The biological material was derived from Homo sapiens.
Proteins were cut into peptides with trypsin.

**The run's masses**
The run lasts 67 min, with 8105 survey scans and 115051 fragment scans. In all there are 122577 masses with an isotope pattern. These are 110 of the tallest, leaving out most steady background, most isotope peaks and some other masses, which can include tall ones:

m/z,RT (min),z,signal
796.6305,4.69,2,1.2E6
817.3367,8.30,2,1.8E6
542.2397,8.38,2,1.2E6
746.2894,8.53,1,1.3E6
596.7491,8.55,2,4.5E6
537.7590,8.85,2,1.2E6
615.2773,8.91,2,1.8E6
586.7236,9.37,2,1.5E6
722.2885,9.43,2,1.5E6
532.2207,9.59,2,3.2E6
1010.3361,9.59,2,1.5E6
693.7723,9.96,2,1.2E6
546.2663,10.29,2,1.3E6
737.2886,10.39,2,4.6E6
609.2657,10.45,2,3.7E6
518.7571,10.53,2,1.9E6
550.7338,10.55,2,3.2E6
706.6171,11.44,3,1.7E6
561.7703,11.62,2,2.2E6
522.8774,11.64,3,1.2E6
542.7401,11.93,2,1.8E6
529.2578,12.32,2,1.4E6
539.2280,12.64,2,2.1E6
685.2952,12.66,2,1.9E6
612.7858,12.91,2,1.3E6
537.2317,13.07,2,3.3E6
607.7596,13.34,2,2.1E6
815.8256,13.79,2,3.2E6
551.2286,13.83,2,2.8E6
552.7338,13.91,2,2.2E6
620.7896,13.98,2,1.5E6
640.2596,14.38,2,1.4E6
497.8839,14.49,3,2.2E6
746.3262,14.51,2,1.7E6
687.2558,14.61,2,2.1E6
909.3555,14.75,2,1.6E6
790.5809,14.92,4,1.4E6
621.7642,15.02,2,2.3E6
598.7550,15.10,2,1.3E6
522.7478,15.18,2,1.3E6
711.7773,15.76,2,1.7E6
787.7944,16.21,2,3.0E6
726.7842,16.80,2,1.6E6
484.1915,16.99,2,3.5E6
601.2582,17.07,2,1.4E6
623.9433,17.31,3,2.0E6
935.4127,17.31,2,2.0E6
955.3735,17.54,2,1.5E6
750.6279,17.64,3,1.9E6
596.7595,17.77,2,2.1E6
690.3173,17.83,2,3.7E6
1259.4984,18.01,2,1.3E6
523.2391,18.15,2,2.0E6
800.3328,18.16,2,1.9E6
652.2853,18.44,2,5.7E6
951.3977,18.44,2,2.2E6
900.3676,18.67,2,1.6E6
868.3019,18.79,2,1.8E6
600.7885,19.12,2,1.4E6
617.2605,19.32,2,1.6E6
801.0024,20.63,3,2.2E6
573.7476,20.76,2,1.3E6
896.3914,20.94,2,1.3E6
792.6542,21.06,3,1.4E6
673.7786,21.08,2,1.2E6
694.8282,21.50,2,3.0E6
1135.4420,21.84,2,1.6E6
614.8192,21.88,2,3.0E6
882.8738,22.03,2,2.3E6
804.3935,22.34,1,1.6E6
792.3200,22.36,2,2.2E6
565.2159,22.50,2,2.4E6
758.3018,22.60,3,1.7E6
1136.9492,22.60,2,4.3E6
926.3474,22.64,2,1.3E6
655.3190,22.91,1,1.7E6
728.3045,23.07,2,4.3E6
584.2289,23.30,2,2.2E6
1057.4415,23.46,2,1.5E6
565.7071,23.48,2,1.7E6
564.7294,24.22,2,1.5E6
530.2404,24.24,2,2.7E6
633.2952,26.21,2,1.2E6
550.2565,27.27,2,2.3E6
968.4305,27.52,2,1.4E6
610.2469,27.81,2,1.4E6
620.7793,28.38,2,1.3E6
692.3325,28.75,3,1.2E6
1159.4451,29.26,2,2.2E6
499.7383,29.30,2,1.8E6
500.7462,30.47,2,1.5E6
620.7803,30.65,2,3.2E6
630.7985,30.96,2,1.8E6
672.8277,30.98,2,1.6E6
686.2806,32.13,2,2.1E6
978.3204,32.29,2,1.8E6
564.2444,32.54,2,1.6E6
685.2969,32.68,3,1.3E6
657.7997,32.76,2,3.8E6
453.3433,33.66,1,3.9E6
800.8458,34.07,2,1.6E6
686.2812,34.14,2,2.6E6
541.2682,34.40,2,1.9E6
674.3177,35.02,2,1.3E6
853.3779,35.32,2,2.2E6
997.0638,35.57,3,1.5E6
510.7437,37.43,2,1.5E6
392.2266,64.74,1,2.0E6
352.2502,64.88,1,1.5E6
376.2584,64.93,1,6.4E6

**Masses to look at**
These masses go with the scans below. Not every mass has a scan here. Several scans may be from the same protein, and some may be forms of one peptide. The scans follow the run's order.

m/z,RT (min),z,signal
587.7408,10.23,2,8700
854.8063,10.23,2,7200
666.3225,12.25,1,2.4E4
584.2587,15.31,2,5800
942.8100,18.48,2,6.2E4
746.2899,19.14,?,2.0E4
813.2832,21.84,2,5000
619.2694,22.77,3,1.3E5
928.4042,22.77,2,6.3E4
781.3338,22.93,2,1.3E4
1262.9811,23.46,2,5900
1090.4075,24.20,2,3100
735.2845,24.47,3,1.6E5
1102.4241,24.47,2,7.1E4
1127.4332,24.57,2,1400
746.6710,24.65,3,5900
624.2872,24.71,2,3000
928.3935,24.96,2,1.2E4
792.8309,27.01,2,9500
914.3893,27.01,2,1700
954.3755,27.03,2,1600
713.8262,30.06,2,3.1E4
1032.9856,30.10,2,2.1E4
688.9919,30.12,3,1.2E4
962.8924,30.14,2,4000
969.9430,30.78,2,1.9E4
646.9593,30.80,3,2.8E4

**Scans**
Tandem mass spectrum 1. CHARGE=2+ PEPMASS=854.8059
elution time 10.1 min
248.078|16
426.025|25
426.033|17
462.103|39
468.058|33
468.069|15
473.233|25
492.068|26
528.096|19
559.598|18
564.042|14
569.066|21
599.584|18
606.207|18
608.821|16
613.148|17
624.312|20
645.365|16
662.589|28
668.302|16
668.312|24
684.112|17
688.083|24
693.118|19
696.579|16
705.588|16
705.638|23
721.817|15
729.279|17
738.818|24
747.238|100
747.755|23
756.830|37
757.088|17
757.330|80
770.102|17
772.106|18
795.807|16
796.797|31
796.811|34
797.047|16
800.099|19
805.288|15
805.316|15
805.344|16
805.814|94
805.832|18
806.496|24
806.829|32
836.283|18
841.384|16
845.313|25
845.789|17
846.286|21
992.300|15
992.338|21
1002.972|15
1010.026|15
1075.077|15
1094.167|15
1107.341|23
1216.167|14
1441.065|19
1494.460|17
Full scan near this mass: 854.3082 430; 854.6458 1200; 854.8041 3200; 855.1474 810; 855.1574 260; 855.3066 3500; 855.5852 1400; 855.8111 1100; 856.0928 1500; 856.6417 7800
Matches:
#1 SKPSS[Phospho]S[Phospho]EEDEGPGDK	0.50
#2 SKPS[Phospho]SS[Phospho]EEDEGPGDK	0.20
#3 SKPS[Phospho]S[Phospho]SEEDEGPGDK	0.15
Ion assignments under the best match: {"473.23": "y5", "747.24": "y13++", "992.30": "b8", "1107.34": "b9", "606.21": "y11-H3PO4++", "805.81": "p-H3PO4++", "845.79": "p-H2O++", "846.29": "p-NH3++"}

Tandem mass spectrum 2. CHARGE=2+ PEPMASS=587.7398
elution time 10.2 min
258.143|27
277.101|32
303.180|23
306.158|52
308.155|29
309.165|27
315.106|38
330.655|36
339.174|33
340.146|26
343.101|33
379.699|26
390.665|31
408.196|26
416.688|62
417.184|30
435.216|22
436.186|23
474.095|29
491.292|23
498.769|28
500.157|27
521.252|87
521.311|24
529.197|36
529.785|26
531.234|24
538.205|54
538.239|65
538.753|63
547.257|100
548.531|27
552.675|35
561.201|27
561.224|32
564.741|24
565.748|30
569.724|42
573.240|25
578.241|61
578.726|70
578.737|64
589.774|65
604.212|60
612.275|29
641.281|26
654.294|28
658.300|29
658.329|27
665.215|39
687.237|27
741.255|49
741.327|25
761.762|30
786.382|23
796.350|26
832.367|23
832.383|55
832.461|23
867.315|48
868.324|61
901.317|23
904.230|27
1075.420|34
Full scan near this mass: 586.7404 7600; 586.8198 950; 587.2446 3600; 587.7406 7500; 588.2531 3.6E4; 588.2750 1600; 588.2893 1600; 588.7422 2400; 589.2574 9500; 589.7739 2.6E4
Matches:
#1 VY[Phospho]SSHSMGAR	0.99
Ion assignments: {"303.18": "y3", "521.25": "y5", "658.30": "y6", "832.37": "y8", "416.69": "y8++", "1075.42": "y9", "538.21": "y9++", "343.10": "b2", "741.26": "b6", "417.18": "y4-NH3", "641.28": "y6-NH3", "529.20": "y9-H2O++", "315.11": "a2", "538.75": "p-H3PO4++", "578.74": "p-H2O++"}

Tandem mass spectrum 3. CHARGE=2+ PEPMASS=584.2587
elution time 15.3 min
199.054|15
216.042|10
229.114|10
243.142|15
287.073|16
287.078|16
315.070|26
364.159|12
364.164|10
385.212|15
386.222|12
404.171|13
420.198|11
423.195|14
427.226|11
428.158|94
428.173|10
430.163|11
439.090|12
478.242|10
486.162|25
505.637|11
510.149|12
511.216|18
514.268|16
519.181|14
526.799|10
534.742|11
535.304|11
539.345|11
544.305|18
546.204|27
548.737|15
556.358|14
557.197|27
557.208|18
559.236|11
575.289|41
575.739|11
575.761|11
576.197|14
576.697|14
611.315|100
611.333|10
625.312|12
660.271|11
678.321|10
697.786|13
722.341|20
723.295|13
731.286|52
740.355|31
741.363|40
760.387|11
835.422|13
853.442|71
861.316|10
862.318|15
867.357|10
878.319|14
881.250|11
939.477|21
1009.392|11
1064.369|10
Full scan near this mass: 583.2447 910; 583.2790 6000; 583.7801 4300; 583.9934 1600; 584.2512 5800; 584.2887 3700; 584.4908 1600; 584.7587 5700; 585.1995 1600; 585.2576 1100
Matches:
#1 AY[Phospho]LEPEHTK	0.99
Ion assignments: {"385.21": "y3", "514.27": "y4", "611.32": "y5", "740.36": "y6", "853.44": "y7", "427.23": "y7++", "548.74": "y8++", "315.07": "b2", "428.16": "b3", "557.20": "b4", "722.34": "y6-H2O", "835.42": "y7-H2O", "287.08": "a2", "575.74": "p-NH3++", "364.16": "int. PEH", "486.16": "int. Y[Phospho]LE", "216.04": "imm. Y(ph)"}

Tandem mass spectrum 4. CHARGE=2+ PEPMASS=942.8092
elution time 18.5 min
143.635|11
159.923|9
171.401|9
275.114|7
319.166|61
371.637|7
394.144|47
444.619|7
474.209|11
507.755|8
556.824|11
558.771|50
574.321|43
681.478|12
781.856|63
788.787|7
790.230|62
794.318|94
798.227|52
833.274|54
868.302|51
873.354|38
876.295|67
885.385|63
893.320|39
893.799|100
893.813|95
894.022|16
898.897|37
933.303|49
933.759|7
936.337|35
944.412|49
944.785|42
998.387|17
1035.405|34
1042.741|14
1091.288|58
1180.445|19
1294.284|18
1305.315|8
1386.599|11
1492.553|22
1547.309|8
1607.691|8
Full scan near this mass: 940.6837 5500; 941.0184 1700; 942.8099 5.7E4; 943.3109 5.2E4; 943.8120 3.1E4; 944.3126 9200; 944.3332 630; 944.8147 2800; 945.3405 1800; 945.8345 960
Matches:
#1 Y[Phospho]NDWSDDDDDSNESK	0.30
#2 YNDWS[Phospho]DDDDDSNESK	0.25
#3 YNDWSDDDDDSNES[Phospho]K	0.05
Ion assignments under the best match: {"794.32": "y7", "1091.29": "b8", "893.81": "p-H3PO4++"}

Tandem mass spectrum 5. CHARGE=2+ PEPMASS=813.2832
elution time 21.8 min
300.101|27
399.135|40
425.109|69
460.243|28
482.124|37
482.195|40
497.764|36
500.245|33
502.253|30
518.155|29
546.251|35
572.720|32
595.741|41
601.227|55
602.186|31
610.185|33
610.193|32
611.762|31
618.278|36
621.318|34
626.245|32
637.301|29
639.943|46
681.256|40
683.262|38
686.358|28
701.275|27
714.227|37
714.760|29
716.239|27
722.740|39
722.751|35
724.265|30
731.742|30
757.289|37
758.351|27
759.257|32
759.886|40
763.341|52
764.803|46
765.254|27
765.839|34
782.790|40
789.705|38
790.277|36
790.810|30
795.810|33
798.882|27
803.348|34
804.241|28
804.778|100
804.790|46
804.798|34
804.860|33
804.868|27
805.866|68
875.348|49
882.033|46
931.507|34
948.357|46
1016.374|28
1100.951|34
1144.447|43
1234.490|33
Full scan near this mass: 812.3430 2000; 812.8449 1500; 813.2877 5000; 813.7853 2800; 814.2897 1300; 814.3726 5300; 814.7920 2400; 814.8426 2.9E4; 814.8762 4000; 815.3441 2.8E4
Matches: no reliable match

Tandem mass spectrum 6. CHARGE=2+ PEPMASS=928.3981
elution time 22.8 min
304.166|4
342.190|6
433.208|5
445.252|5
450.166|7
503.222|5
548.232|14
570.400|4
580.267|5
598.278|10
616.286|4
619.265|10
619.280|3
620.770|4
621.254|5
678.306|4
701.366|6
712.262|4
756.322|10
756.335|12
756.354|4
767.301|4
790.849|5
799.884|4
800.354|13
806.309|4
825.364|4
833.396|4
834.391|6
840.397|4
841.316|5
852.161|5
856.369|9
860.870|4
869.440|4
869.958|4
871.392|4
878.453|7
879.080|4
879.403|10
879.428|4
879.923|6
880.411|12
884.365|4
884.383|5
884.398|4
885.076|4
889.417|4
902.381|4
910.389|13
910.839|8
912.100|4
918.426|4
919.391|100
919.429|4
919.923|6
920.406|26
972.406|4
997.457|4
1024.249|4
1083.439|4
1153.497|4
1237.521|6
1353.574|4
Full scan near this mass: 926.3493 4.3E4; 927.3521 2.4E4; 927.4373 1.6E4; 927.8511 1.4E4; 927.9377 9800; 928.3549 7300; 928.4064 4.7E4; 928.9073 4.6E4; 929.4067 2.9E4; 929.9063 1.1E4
Matches:
#1 EQSGTIY[Phospho]LQHADEER	0.99
Ion assignments: {"304.17": "y2", "433.21": "y3", "548.23": "y4", "619.27": "y5", "756.32": "y6", "884.38": "y7", "997.46": "y8", "1353.57": "y10", "756.34": "y12++", "616.29": "b6", "972.41": "b8", "1237.52": "b10", "790.85": "y13-H2O++", "598.28": "b6-H2O", "841.32": "b7-H2O", "1083.44": "b9-NH3", "879.40": "p-H3PO4++", "919.39": "p-H2O++"}

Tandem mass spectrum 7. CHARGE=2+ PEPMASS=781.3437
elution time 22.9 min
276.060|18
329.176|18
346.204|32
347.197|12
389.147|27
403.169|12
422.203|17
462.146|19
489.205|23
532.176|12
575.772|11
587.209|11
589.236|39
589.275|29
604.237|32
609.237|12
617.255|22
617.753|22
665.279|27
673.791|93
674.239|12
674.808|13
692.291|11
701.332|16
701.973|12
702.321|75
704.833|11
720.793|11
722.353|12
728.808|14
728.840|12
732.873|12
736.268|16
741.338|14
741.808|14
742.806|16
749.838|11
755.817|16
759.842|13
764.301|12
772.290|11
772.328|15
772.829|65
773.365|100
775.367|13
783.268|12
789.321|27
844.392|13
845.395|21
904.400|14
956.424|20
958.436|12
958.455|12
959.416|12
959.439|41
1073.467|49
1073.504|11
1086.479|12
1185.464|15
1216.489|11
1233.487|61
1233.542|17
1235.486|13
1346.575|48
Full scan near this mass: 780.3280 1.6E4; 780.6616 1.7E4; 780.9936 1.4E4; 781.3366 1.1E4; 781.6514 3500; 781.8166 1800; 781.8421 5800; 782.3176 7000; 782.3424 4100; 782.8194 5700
Matches:
#1 SQIC[Carbamidomethyl]DNAALY[Phospho]AQK	0.99
Ion assignments: {"346.20": "y3", "589.24": "y4", "702.32": "y5", "773.37": "y6", "844.39": "y7", "958.44": "y8", "1073.47": "y9", "1233.49": "y10", "617.26": "y10++", "1346.58": "y11", "673.79": "y11++", "329.18": "b3", "489.21": "b4", "604.24": "b5", "789.32": "b7", "1216.49": "b10", "665.28": "y11-NH3++", "728.81": "y12-H2O++", "587.21": "b5-NH3", "772.29": "b7-NH3", "956.42": "b9-NH3", "772.33": "p-H2O++", "772.83": "p-NH3++", "389.15": "int. IC[Carbamidomethyl]D", "617.75": "y10++ 13C"}

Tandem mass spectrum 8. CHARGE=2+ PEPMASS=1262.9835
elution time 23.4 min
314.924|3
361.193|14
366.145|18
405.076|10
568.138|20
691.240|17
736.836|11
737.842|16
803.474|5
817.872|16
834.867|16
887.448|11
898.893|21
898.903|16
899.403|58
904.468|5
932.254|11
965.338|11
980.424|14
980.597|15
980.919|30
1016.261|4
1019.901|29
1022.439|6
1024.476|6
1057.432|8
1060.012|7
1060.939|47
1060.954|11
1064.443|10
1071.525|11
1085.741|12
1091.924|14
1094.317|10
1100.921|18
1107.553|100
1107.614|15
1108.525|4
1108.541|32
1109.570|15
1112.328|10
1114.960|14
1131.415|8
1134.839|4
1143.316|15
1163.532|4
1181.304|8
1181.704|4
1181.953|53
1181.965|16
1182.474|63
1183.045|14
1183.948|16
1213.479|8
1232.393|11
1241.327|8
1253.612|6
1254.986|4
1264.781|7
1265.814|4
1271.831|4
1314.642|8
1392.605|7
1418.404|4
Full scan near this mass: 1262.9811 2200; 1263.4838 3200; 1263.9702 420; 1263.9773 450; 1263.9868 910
Matches: none found

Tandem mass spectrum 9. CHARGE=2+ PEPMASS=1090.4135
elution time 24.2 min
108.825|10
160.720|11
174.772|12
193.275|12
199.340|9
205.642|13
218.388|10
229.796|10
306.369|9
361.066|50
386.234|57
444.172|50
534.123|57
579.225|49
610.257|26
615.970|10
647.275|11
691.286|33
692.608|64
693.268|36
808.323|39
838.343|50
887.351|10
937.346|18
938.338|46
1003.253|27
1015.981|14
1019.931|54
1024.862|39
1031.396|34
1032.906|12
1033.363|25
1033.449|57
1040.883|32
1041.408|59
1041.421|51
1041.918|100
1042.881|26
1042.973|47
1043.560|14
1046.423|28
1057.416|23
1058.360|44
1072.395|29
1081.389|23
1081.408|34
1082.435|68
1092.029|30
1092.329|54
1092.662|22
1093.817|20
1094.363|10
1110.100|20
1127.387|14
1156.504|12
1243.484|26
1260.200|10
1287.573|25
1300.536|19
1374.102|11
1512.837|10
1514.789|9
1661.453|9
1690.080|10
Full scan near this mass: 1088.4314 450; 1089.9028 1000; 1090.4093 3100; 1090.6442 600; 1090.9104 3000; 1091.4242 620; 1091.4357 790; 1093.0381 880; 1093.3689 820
Matches:
#1 S[Phospho]PDGDGVGNSYIEDNDDDSK via the M+1 peak	0.80
Ion assignments: {"579.23": "y5", "693.27": "y6", "937.35": "y8", "1300.54": "y11", "534.12": "b5-H2O", "610.26": "b7-H3PO4", "1031.40": "b11-H3PO4", "1081.39": "p-NH3++"}

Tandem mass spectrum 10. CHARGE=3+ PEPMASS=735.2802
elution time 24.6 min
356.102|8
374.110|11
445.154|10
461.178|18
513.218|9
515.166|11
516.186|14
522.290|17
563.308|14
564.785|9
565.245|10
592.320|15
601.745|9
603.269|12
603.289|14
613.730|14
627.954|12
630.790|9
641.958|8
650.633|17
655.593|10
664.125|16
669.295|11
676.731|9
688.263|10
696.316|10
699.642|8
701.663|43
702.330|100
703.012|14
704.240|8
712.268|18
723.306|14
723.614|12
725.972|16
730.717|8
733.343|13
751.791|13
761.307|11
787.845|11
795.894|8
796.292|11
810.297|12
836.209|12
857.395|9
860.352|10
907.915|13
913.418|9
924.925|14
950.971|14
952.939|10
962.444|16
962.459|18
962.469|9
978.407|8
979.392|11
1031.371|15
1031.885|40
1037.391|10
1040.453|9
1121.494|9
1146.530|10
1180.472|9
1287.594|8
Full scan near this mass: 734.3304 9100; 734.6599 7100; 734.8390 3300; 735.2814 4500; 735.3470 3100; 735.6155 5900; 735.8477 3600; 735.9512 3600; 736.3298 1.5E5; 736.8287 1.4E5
Matches:
#1 AADEEAFEDNS[Phospho]EEY[Phospho]IRR	0.90
Ion assignments: {"613.73": "y8++", "1031.37": "y15++", "516.19": "b5", "860.35": "y13-H3PO4++"}

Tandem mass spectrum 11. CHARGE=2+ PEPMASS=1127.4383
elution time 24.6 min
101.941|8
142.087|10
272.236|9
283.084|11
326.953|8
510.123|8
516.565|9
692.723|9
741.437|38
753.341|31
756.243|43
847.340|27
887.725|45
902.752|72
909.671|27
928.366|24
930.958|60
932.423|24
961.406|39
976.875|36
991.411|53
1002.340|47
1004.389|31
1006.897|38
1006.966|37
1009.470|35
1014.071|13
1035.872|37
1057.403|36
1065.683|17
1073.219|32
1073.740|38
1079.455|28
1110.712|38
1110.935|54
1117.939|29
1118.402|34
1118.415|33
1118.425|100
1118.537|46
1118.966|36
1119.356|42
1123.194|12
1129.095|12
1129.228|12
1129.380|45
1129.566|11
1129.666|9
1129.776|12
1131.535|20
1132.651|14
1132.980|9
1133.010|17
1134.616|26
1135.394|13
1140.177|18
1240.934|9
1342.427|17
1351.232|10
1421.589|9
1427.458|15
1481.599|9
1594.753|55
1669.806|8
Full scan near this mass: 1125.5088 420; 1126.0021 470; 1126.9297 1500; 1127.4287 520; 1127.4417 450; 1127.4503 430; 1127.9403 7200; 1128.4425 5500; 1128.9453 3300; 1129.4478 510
Matches: none found

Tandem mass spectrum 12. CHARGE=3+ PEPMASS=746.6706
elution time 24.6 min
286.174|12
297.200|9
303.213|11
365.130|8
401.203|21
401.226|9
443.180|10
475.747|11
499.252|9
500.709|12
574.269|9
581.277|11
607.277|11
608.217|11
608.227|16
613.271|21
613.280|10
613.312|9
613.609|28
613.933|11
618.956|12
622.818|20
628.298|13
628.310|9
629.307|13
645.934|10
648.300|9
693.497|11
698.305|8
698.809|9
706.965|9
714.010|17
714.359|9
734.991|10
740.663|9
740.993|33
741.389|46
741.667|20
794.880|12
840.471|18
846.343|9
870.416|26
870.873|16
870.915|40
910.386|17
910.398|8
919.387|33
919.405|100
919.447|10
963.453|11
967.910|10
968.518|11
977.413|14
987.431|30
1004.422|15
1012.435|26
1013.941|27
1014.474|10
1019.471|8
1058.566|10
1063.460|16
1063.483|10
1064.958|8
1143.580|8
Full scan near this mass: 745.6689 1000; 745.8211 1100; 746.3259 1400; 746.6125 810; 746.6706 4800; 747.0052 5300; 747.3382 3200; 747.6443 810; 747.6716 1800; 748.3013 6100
Matches:
#1 LTADPGGSSETS[Phospho]SQVLENHTK	0.35
#2 LTADPGGSSETSS[Phospho]QVLENHTK	0.30
#3 LTADPGGSSET[Phospho]SSQVLENHTK	0.15
Ion assignments under the best match: {"628.31": "y5", "741.39": "y6", "840.47": "y7", "968.52": "y8", "870.87": "y16++", "919.41": "y17++", "1012.44": "y19++", "286.17": "b3", "401.20": "b4", "613.31": "y11-H3PO4++", "870.42": "y17-H3PO4++", "910.40": "y17-H2O++", "967.91": "y18-H2O++", "963.45": "y19-H3PO4++", "714.01": "p-H3PO4+++", "740.66": "p-H2O+++", "740.99": "p-NH3+++", "870.92": "y17-H3PO4++ 13C"}

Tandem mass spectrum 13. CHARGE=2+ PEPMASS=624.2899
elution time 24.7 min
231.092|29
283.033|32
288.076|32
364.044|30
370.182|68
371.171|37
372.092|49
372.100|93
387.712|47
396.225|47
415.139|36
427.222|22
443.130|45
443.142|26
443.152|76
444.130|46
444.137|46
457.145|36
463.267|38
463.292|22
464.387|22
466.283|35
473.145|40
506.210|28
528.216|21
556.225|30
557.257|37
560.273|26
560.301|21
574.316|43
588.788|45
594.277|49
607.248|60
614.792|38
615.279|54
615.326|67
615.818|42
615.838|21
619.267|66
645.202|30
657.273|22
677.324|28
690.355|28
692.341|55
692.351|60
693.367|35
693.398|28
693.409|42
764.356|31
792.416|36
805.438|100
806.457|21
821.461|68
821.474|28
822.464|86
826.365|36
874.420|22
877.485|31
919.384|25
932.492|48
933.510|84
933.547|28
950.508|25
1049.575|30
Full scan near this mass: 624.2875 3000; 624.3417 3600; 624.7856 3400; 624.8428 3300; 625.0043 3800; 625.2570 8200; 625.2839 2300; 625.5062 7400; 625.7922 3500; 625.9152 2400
Matches:
#1 AY[Phospho]GALTESVTR	0.99
Ion assignments: {"692.35": "y6", "805.44": "y7", "933.51": "y9", "372.09": "b3", "443.13": "b4", "556.23": "b5", "657.27": "b6", "415.14": "a4", "528.22": "a5", "615.28": "p-H2O++"}

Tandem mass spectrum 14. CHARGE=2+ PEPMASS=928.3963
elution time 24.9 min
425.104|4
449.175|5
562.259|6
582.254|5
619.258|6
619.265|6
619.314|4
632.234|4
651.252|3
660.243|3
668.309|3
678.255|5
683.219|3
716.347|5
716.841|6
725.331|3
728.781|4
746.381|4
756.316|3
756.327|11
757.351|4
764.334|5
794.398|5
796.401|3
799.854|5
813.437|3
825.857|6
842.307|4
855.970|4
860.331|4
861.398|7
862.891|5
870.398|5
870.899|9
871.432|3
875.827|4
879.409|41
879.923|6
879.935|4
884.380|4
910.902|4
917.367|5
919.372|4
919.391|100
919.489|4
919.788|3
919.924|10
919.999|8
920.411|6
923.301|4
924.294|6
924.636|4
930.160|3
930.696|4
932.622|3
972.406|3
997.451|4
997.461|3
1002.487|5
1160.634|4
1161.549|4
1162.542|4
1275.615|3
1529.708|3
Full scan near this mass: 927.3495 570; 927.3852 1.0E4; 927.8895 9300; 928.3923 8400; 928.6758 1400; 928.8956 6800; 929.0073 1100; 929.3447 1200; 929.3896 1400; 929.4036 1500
The same precursor as scan 6, but 2 min later. A modification may sit on another residue here, which would move the fragments between the two sites. Shared peaks include that scan's b8, y5, y6, y7 and y8.
Matches:
#1 EQS[Phospho]GTIYLQHADEER	0.85
Ion assignments: {"619.27": "y5", "756.33": "y6", "884.38": "y7", "997.46": "y8", "716.35": "y12++", "799.85": "y13++", "425.10": "b3", "972.41": "b8", "678.26": "b6-H2O", "842.31": "b7-NH3", "1002.49": "b9-H3PO4", "879.41": "p-H3PO4++", "919.39": "p-H2O++"}

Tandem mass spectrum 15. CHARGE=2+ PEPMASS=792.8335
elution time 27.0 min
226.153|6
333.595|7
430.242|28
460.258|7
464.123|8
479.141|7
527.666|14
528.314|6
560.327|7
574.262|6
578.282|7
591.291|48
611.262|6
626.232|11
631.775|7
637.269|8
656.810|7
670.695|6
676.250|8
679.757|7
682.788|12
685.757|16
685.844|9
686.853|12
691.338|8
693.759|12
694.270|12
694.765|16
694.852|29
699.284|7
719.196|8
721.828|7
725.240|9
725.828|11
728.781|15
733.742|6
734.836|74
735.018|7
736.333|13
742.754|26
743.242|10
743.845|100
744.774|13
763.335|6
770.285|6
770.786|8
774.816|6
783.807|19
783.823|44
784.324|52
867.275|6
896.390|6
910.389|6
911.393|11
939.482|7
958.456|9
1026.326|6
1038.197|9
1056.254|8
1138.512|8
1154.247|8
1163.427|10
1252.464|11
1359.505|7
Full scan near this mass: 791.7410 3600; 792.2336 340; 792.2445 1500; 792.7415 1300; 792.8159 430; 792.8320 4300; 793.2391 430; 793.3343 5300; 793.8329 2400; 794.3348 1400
Matches:
#1 KPFSVS[Phospho]ST[Phospho]PTMSR	0.40
#2 KPFSVS[Phospho]S[Phospho]TPTMSR	0.25
#3 KPFSVSS[Phospho]T[Phospho]PTMSR	0.15
Ion assignments under the best match: {"591.29": "y5", "1026.33": "y8", "1359.51": "y11", "728.78": "y12++", "226.15": "b2", "460.26": "b4", "574.26": "y5-NH3", "896.39": "b8-H3PO4", "743.85": "p-H3PO4++", "783.82": "p-H2O++", "784.32": "p-NH3++"}

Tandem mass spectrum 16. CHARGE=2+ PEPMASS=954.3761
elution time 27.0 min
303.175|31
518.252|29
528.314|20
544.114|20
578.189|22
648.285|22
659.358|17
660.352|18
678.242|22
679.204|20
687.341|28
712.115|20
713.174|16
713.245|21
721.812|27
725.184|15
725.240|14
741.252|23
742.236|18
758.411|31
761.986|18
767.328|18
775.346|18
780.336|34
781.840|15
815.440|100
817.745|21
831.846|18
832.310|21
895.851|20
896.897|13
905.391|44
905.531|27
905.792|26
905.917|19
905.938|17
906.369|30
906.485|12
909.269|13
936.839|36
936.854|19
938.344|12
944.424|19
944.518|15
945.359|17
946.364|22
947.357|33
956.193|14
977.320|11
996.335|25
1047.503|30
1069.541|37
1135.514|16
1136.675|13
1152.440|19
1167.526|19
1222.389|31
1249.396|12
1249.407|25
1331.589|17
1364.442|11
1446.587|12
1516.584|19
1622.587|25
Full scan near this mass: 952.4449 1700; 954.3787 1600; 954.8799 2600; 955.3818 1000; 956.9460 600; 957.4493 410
Matches:
#1 DMESDYS[Phospho]GQGVDQLQR	0.90
Ion assignments: {"303.18": "y2", "659.36": "y5", "758.41": "y6", "815.44": "y7", "1167.53": "y10", "741.25": "b6", "1249.41": "b11", "1364.44": "b12", "1069.54": "y10-H3PO4", "713.25": "a6", "905.39": "p-H3PO4++", "945.36": "p-H2O++"}

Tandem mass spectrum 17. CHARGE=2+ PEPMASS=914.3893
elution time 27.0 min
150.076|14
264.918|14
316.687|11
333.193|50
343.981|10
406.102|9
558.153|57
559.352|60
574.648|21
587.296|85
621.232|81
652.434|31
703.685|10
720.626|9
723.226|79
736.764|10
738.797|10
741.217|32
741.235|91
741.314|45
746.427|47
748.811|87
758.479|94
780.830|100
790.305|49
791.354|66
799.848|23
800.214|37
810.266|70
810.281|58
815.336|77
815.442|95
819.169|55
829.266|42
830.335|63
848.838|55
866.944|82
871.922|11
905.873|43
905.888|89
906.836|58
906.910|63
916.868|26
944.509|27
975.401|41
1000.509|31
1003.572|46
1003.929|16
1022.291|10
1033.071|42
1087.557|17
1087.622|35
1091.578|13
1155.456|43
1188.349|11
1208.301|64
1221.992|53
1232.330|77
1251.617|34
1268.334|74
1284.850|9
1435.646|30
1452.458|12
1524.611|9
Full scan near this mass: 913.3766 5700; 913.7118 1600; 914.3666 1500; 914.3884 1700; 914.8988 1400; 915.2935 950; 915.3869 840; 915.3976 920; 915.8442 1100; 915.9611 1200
Against scan 16, the neutral mass is about 79.97 Da lighter. Shared peaks include that scan's b6 and y7. Shifted by that mass: that scan's y10 to 1087.56.
Matches:
#1 DMESDYSGQGVDQLQR	0.90
Ion assignments: {"815.44": "y7", "1000.51": "y9", "1087.56": "y10", "791.35": "y14++", "741.24": "b6", "1435.65": "y13-NH3", "723.23": "b6-H2O", "810.27": "b7-H2O", "905.89": "p-NH3++"}

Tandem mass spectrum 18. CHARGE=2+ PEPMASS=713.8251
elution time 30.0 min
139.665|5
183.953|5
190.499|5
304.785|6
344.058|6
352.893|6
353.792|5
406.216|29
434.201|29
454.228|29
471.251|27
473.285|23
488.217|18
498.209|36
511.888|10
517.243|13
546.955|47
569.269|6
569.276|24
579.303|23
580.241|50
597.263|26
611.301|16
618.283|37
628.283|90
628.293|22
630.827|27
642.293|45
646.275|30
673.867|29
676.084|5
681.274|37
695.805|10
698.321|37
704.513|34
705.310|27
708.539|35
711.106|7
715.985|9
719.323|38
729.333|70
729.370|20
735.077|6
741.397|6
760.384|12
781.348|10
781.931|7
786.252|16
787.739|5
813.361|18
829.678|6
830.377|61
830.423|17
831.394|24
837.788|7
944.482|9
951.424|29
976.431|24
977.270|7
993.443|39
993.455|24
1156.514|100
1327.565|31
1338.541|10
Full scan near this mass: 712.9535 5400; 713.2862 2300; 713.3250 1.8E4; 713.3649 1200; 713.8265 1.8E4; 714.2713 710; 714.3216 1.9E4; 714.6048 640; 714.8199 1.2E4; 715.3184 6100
Matches:
#1 VGNYYTTPIY[Phospho]R	0.99
Ion assignments: {"628.28": "y4", "729.33": "y5", "830.38": "y6", "993.44": "y7", "1156.51": "y8", "1327.57": "y10", "434.20": "b4", "597.26": "b5", "698.32": "b6", "813.36": "y6-NH3", "488.22": "y7-H2O++", "580.24": "b5-NH3", "781.35": "b7-H2O", "569.27": "a5", "705.31": "p-NH3++"}

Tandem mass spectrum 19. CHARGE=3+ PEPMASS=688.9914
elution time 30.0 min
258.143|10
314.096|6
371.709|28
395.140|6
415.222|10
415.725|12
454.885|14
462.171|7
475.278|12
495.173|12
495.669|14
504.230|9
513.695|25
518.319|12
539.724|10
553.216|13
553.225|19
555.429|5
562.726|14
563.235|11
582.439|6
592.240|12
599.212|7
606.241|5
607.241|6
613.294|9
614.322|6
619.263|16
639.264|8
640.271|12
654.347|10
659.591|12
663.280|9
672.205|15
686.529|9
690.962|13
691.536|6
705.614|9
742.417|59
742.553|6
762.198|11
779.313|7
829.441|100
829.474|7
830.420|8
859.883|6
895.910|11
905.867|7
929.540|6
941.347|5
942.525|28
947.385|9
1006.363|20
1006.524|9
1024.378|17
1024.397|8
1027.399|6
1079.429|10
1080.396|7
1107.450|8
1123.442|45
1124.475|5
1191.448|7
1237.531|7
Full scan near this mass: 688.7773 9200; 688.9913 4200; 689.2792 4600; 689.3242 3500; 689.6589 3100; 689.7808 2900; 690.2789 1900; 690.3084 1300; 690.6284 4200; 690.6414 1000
Matches:
#1 RAS[Phospho]PNSDDTVLSPQELQK	0.85
Ion assignments: {"742.42": "y6", "371.71": "y6++", "829.44": "y7", "415.22": "y7++", "942.53": "y8", "395.14": "b3", "606.24": "b5", "462.17": "b8++", "1024.38": "b9", "1123.44": "b10", "895.91": "b16++", "258.14": "y2-NH3", "1006.36": "b9-H2O", "553.22": "b10-H2O++", "613.29": "b12-H3PO4++"}

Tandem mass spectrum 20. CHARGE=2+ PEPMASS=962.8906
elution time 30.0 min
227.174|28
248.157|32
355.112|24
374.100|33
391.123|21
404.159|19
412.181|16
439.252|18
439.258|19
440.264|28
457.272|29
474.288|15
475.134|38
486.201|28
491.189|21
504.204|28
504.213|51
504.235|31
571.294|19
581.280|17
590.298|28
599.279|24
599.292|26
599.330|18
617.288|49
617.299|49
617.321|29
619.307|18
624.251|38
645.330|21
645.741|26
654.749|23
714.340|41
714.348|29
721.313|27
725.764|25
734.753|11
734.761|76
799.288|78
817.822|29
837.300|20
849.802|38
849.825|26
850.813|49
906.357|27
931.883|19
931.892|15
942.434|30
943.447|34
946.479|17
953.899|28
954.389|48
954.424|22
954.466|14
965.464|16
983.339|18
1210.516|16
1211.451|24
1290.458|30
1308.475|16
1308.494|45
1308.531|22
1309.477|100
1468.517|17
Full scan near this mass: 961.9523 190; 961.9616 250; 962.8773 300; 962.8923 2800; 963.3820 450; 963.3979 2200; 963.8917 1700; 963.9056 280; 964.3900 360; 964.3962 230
Matches:
#1 LLTEC[Carbamidomethyl]PPMM[Oxidation]DTEY[Phospho]TK	0.95
#2 LLTEC[Carbamidomethyl]PPM[Oxidation]MDTEY[Phospho]TK	0.05
Ion assignments under the best match: {"248.16": "y2", "491.19": "y3", "983.34": "y7", "1211.45": "y9", "1308.49": "y10", "654.75": "y10++", "1468.52": "y11", "734.76": "y11++", "799.29": "y12++", "849.80": "y13++", "906.36": "y14++", "227.17": "b2", "457.27": "b4", "617.30": "b5", "714.35": "b6", "942.43": "b8", "1290.46": "y10-H2O", "645.74": "y10-H2O++", "725.76": "y11-H2O++", "439.26": "b4-H2O", "599.29": "b5-H2O", "953.90": "p-H2O++", "954.39": "p-NH3++", "504.21": "int. LTEC[Carbamidomethyl]"}

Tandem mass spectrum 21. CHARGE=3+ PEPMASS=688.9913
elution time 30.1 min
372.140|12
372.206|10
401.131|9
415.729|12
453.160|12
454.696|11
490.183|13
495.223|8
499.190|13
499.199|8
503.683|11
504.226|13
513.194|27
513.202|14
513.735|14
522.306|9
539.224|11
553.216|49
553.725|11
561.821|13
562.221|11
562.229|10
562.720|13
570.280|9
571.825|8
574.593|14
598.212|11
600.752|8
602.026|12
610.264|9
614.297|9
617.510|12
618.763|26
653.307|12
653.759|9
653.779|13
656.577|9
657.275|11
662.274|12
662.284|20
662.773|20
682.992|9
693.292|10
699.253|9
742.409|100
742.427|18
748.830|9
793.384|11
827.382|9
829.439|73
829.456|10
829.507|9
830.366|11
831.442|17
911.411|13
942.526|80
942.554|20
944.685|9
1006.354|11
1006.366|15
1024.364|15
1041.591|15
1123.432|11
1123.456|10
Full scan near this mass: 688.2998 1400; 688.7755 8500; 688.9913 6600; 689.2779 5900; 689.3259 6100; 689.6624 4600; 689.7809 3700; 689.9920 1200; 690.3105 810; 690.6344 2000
The same precursor as scan 19 and at about the same time. The peaks in common include scan 19's b9, b10, y6, y7 and y8.
Matches:
#1 RAS[Phospho]PNSDDTVLSPQELQK	0.55
#2 RASPNS[Phospho]DDTVLSPQELQK	0.35
Ion assignments under the best match: {"742.41": "y6", "829.44": "y7", "942.53": "y8", "1041.59": "y9", "571.83": "y10++", "1024.36": "b9", "1123.43": "b10", "562.22": "b10++", "618.76": "b11++", "662.28": "b12++", "453.16": "b8-H2O++", "1006.37": "b9-H2O", "503.68": "b9-H2O++", "553.22": "b10-H2O++", "610.26": "b11-NH3++", "653.76": "b12-NH3++", "830.37": "b15-H2O++", "682.99": "p-H2O+++", "562.72": "b10++ 13C"}

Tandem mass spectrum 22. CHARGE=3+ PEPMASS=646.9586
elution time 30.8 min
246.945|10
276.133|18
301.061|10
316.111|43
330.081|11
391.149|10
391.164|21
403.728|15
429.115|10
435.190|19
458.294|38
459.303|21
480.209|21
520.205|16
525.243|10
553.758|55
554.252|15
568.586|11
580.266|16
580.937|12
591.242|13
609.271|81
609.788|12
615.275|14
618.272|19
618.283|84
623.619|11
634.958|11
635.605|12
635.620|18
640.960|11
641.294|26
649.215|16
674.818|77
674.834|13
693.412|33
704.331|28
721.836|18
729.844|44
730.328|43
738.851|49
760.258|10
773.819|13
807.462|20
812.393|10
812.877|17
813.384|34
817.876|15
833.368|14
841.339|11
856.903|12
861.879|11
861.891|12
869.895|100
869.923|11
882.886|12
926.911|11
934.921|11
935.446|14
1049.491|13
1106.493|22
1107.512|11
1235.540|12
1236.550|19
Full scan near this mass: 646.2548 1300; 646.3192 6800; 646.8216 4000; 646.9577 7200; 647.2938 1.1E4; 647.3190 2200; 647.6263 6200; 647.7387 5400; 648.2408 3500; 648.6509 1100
Matches:
#1 AEDFQIEGY[Phospho]NPHPTIK	0.99
Ion assignments: {"458.29": "y4", "403.73": "y7++", "1049.49": "y8", "525.24": "y8++", "1106.49": "y9", "553.76": "y9++", "1235.54": "y10", "618.27": "y10++", "674.82": "y11++", "738.85": "y12++", "812.39": "y13++", "869.90": "y14++", "580.27": "y14+++", "316.11": "b3", "591.24": "b5", "704.33": "b6", "833.37": "b7", "609.27": "y10-H2O++", "729.84": "y12-H2O++", "730.33": "y12-NH3++", "640.96": "p-H2O+++", "641.29": "p-NH3+++", "276.13": "int. FQ", "301.06": "int. GY[Phospho]", "391.16": "int. DFQ", "520.21": "int. EDFQ"}

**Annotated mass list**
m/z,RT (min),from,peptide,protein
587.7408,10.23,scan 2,VY[Phospho]SSHSMGAR,NCKAP5L
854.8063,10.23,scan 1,SKPSS[Phospho]S[Phospho]EEDEGPGDK (site uncertain),XPC
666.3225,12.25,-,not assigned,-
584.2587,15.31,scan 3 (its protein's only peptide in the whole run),AY[Phospho]LEPEHTK,MOB2 (rests on one peptide)
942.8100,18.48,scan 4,Y[Phospho]NDWSDDDDDSNESK (only a guess),"ARMCX3, if the peptide is right"
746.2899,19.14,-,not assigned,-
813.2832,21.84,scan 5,not assigned,-
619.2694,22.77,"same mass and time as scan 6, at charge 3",EQSGTIY[Phospho]LQHADEER,NUP62
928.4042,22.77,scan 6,EQSGTIY[Phospho]LQHADEER,NUP62
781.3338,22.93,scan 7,SQIC[Carbamidomethyl]DNAALY[Phospho]AQK,CSE1L
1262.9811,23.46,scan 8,not assigned,-
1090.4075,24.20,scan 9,S[Phospho]PDGDGVGNSYIEDNDDDSK via the M+1 peak (uncertain),"FBXO9, if the peptide is right"
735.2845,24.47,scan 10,AADEEAFEDNS[Phospho]EEY[Phospho]IRR,CSE1L
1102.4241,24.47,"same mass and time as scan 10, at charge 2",AADEEAFEDNS[Phospho]EEY[Phospho]IRR,CSE1L
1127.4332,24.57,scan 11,not assigned,-
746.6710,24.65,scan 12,LTADPGGSSETS[Phospho]SQVLENHTK (site uncertain),XPC
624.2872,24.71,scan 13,AY[Phospho]GALTESVTR,MAP3K3
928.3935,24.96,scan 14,EQS[Phospho]GTIYLQHADEER,NUP62
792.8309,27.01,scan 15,KPFSVS[Phospho]ST[Phospho]PTMSR (only a guess),"TMF1, if the peptide is right"
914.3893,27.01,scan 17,DMESDYSGQGVDQLQR,TYMS
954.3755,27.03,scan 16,DMESDYS[Phospho]GQGVDQLQR,TYMS
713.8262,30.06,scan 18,VGNYYTTPIY[Phospho]R,YJU2B
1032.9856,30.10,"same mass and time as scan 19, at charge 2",RAS[Phospho]PNSDDTVLSPQELQK,ARMCX3
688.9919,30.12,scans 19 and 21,RAS[Phospho]PNSDDTVLSPQELQK,ARMCX3
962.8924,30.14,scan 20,LLTEC[Carbamidomethyl]PPMM[Oxidation]DTEY[Phospho]TK (site uncertain),CSE1L
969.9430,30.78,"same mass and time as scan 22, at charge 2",AEDFQIEGY[Phospho]NPHPTIK,TYMS
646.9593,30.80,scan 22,AEDFQIEGY[Phospho]NPHPTIK,TYMS

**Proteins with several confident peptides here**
- Scans 1 and 12: 2 peptides of DNA repair protein complementing XP-C cells (XPC, Q01831). These scans cover residues 339-359 and 394-408 of its 940 residues.
- Scans 7, 10 and 20: 3 peptides of Exportin-2 (CSE1L, P55060). These scans cover residues 269-281, 356-372 and 849-863 of its 971 residues.
- Scans 16, 17 and 22: 2 peptides of Thymidylate synthase (TYMS, P04818). These scans cover residues 148-163 and 293-308 of its 313 residues.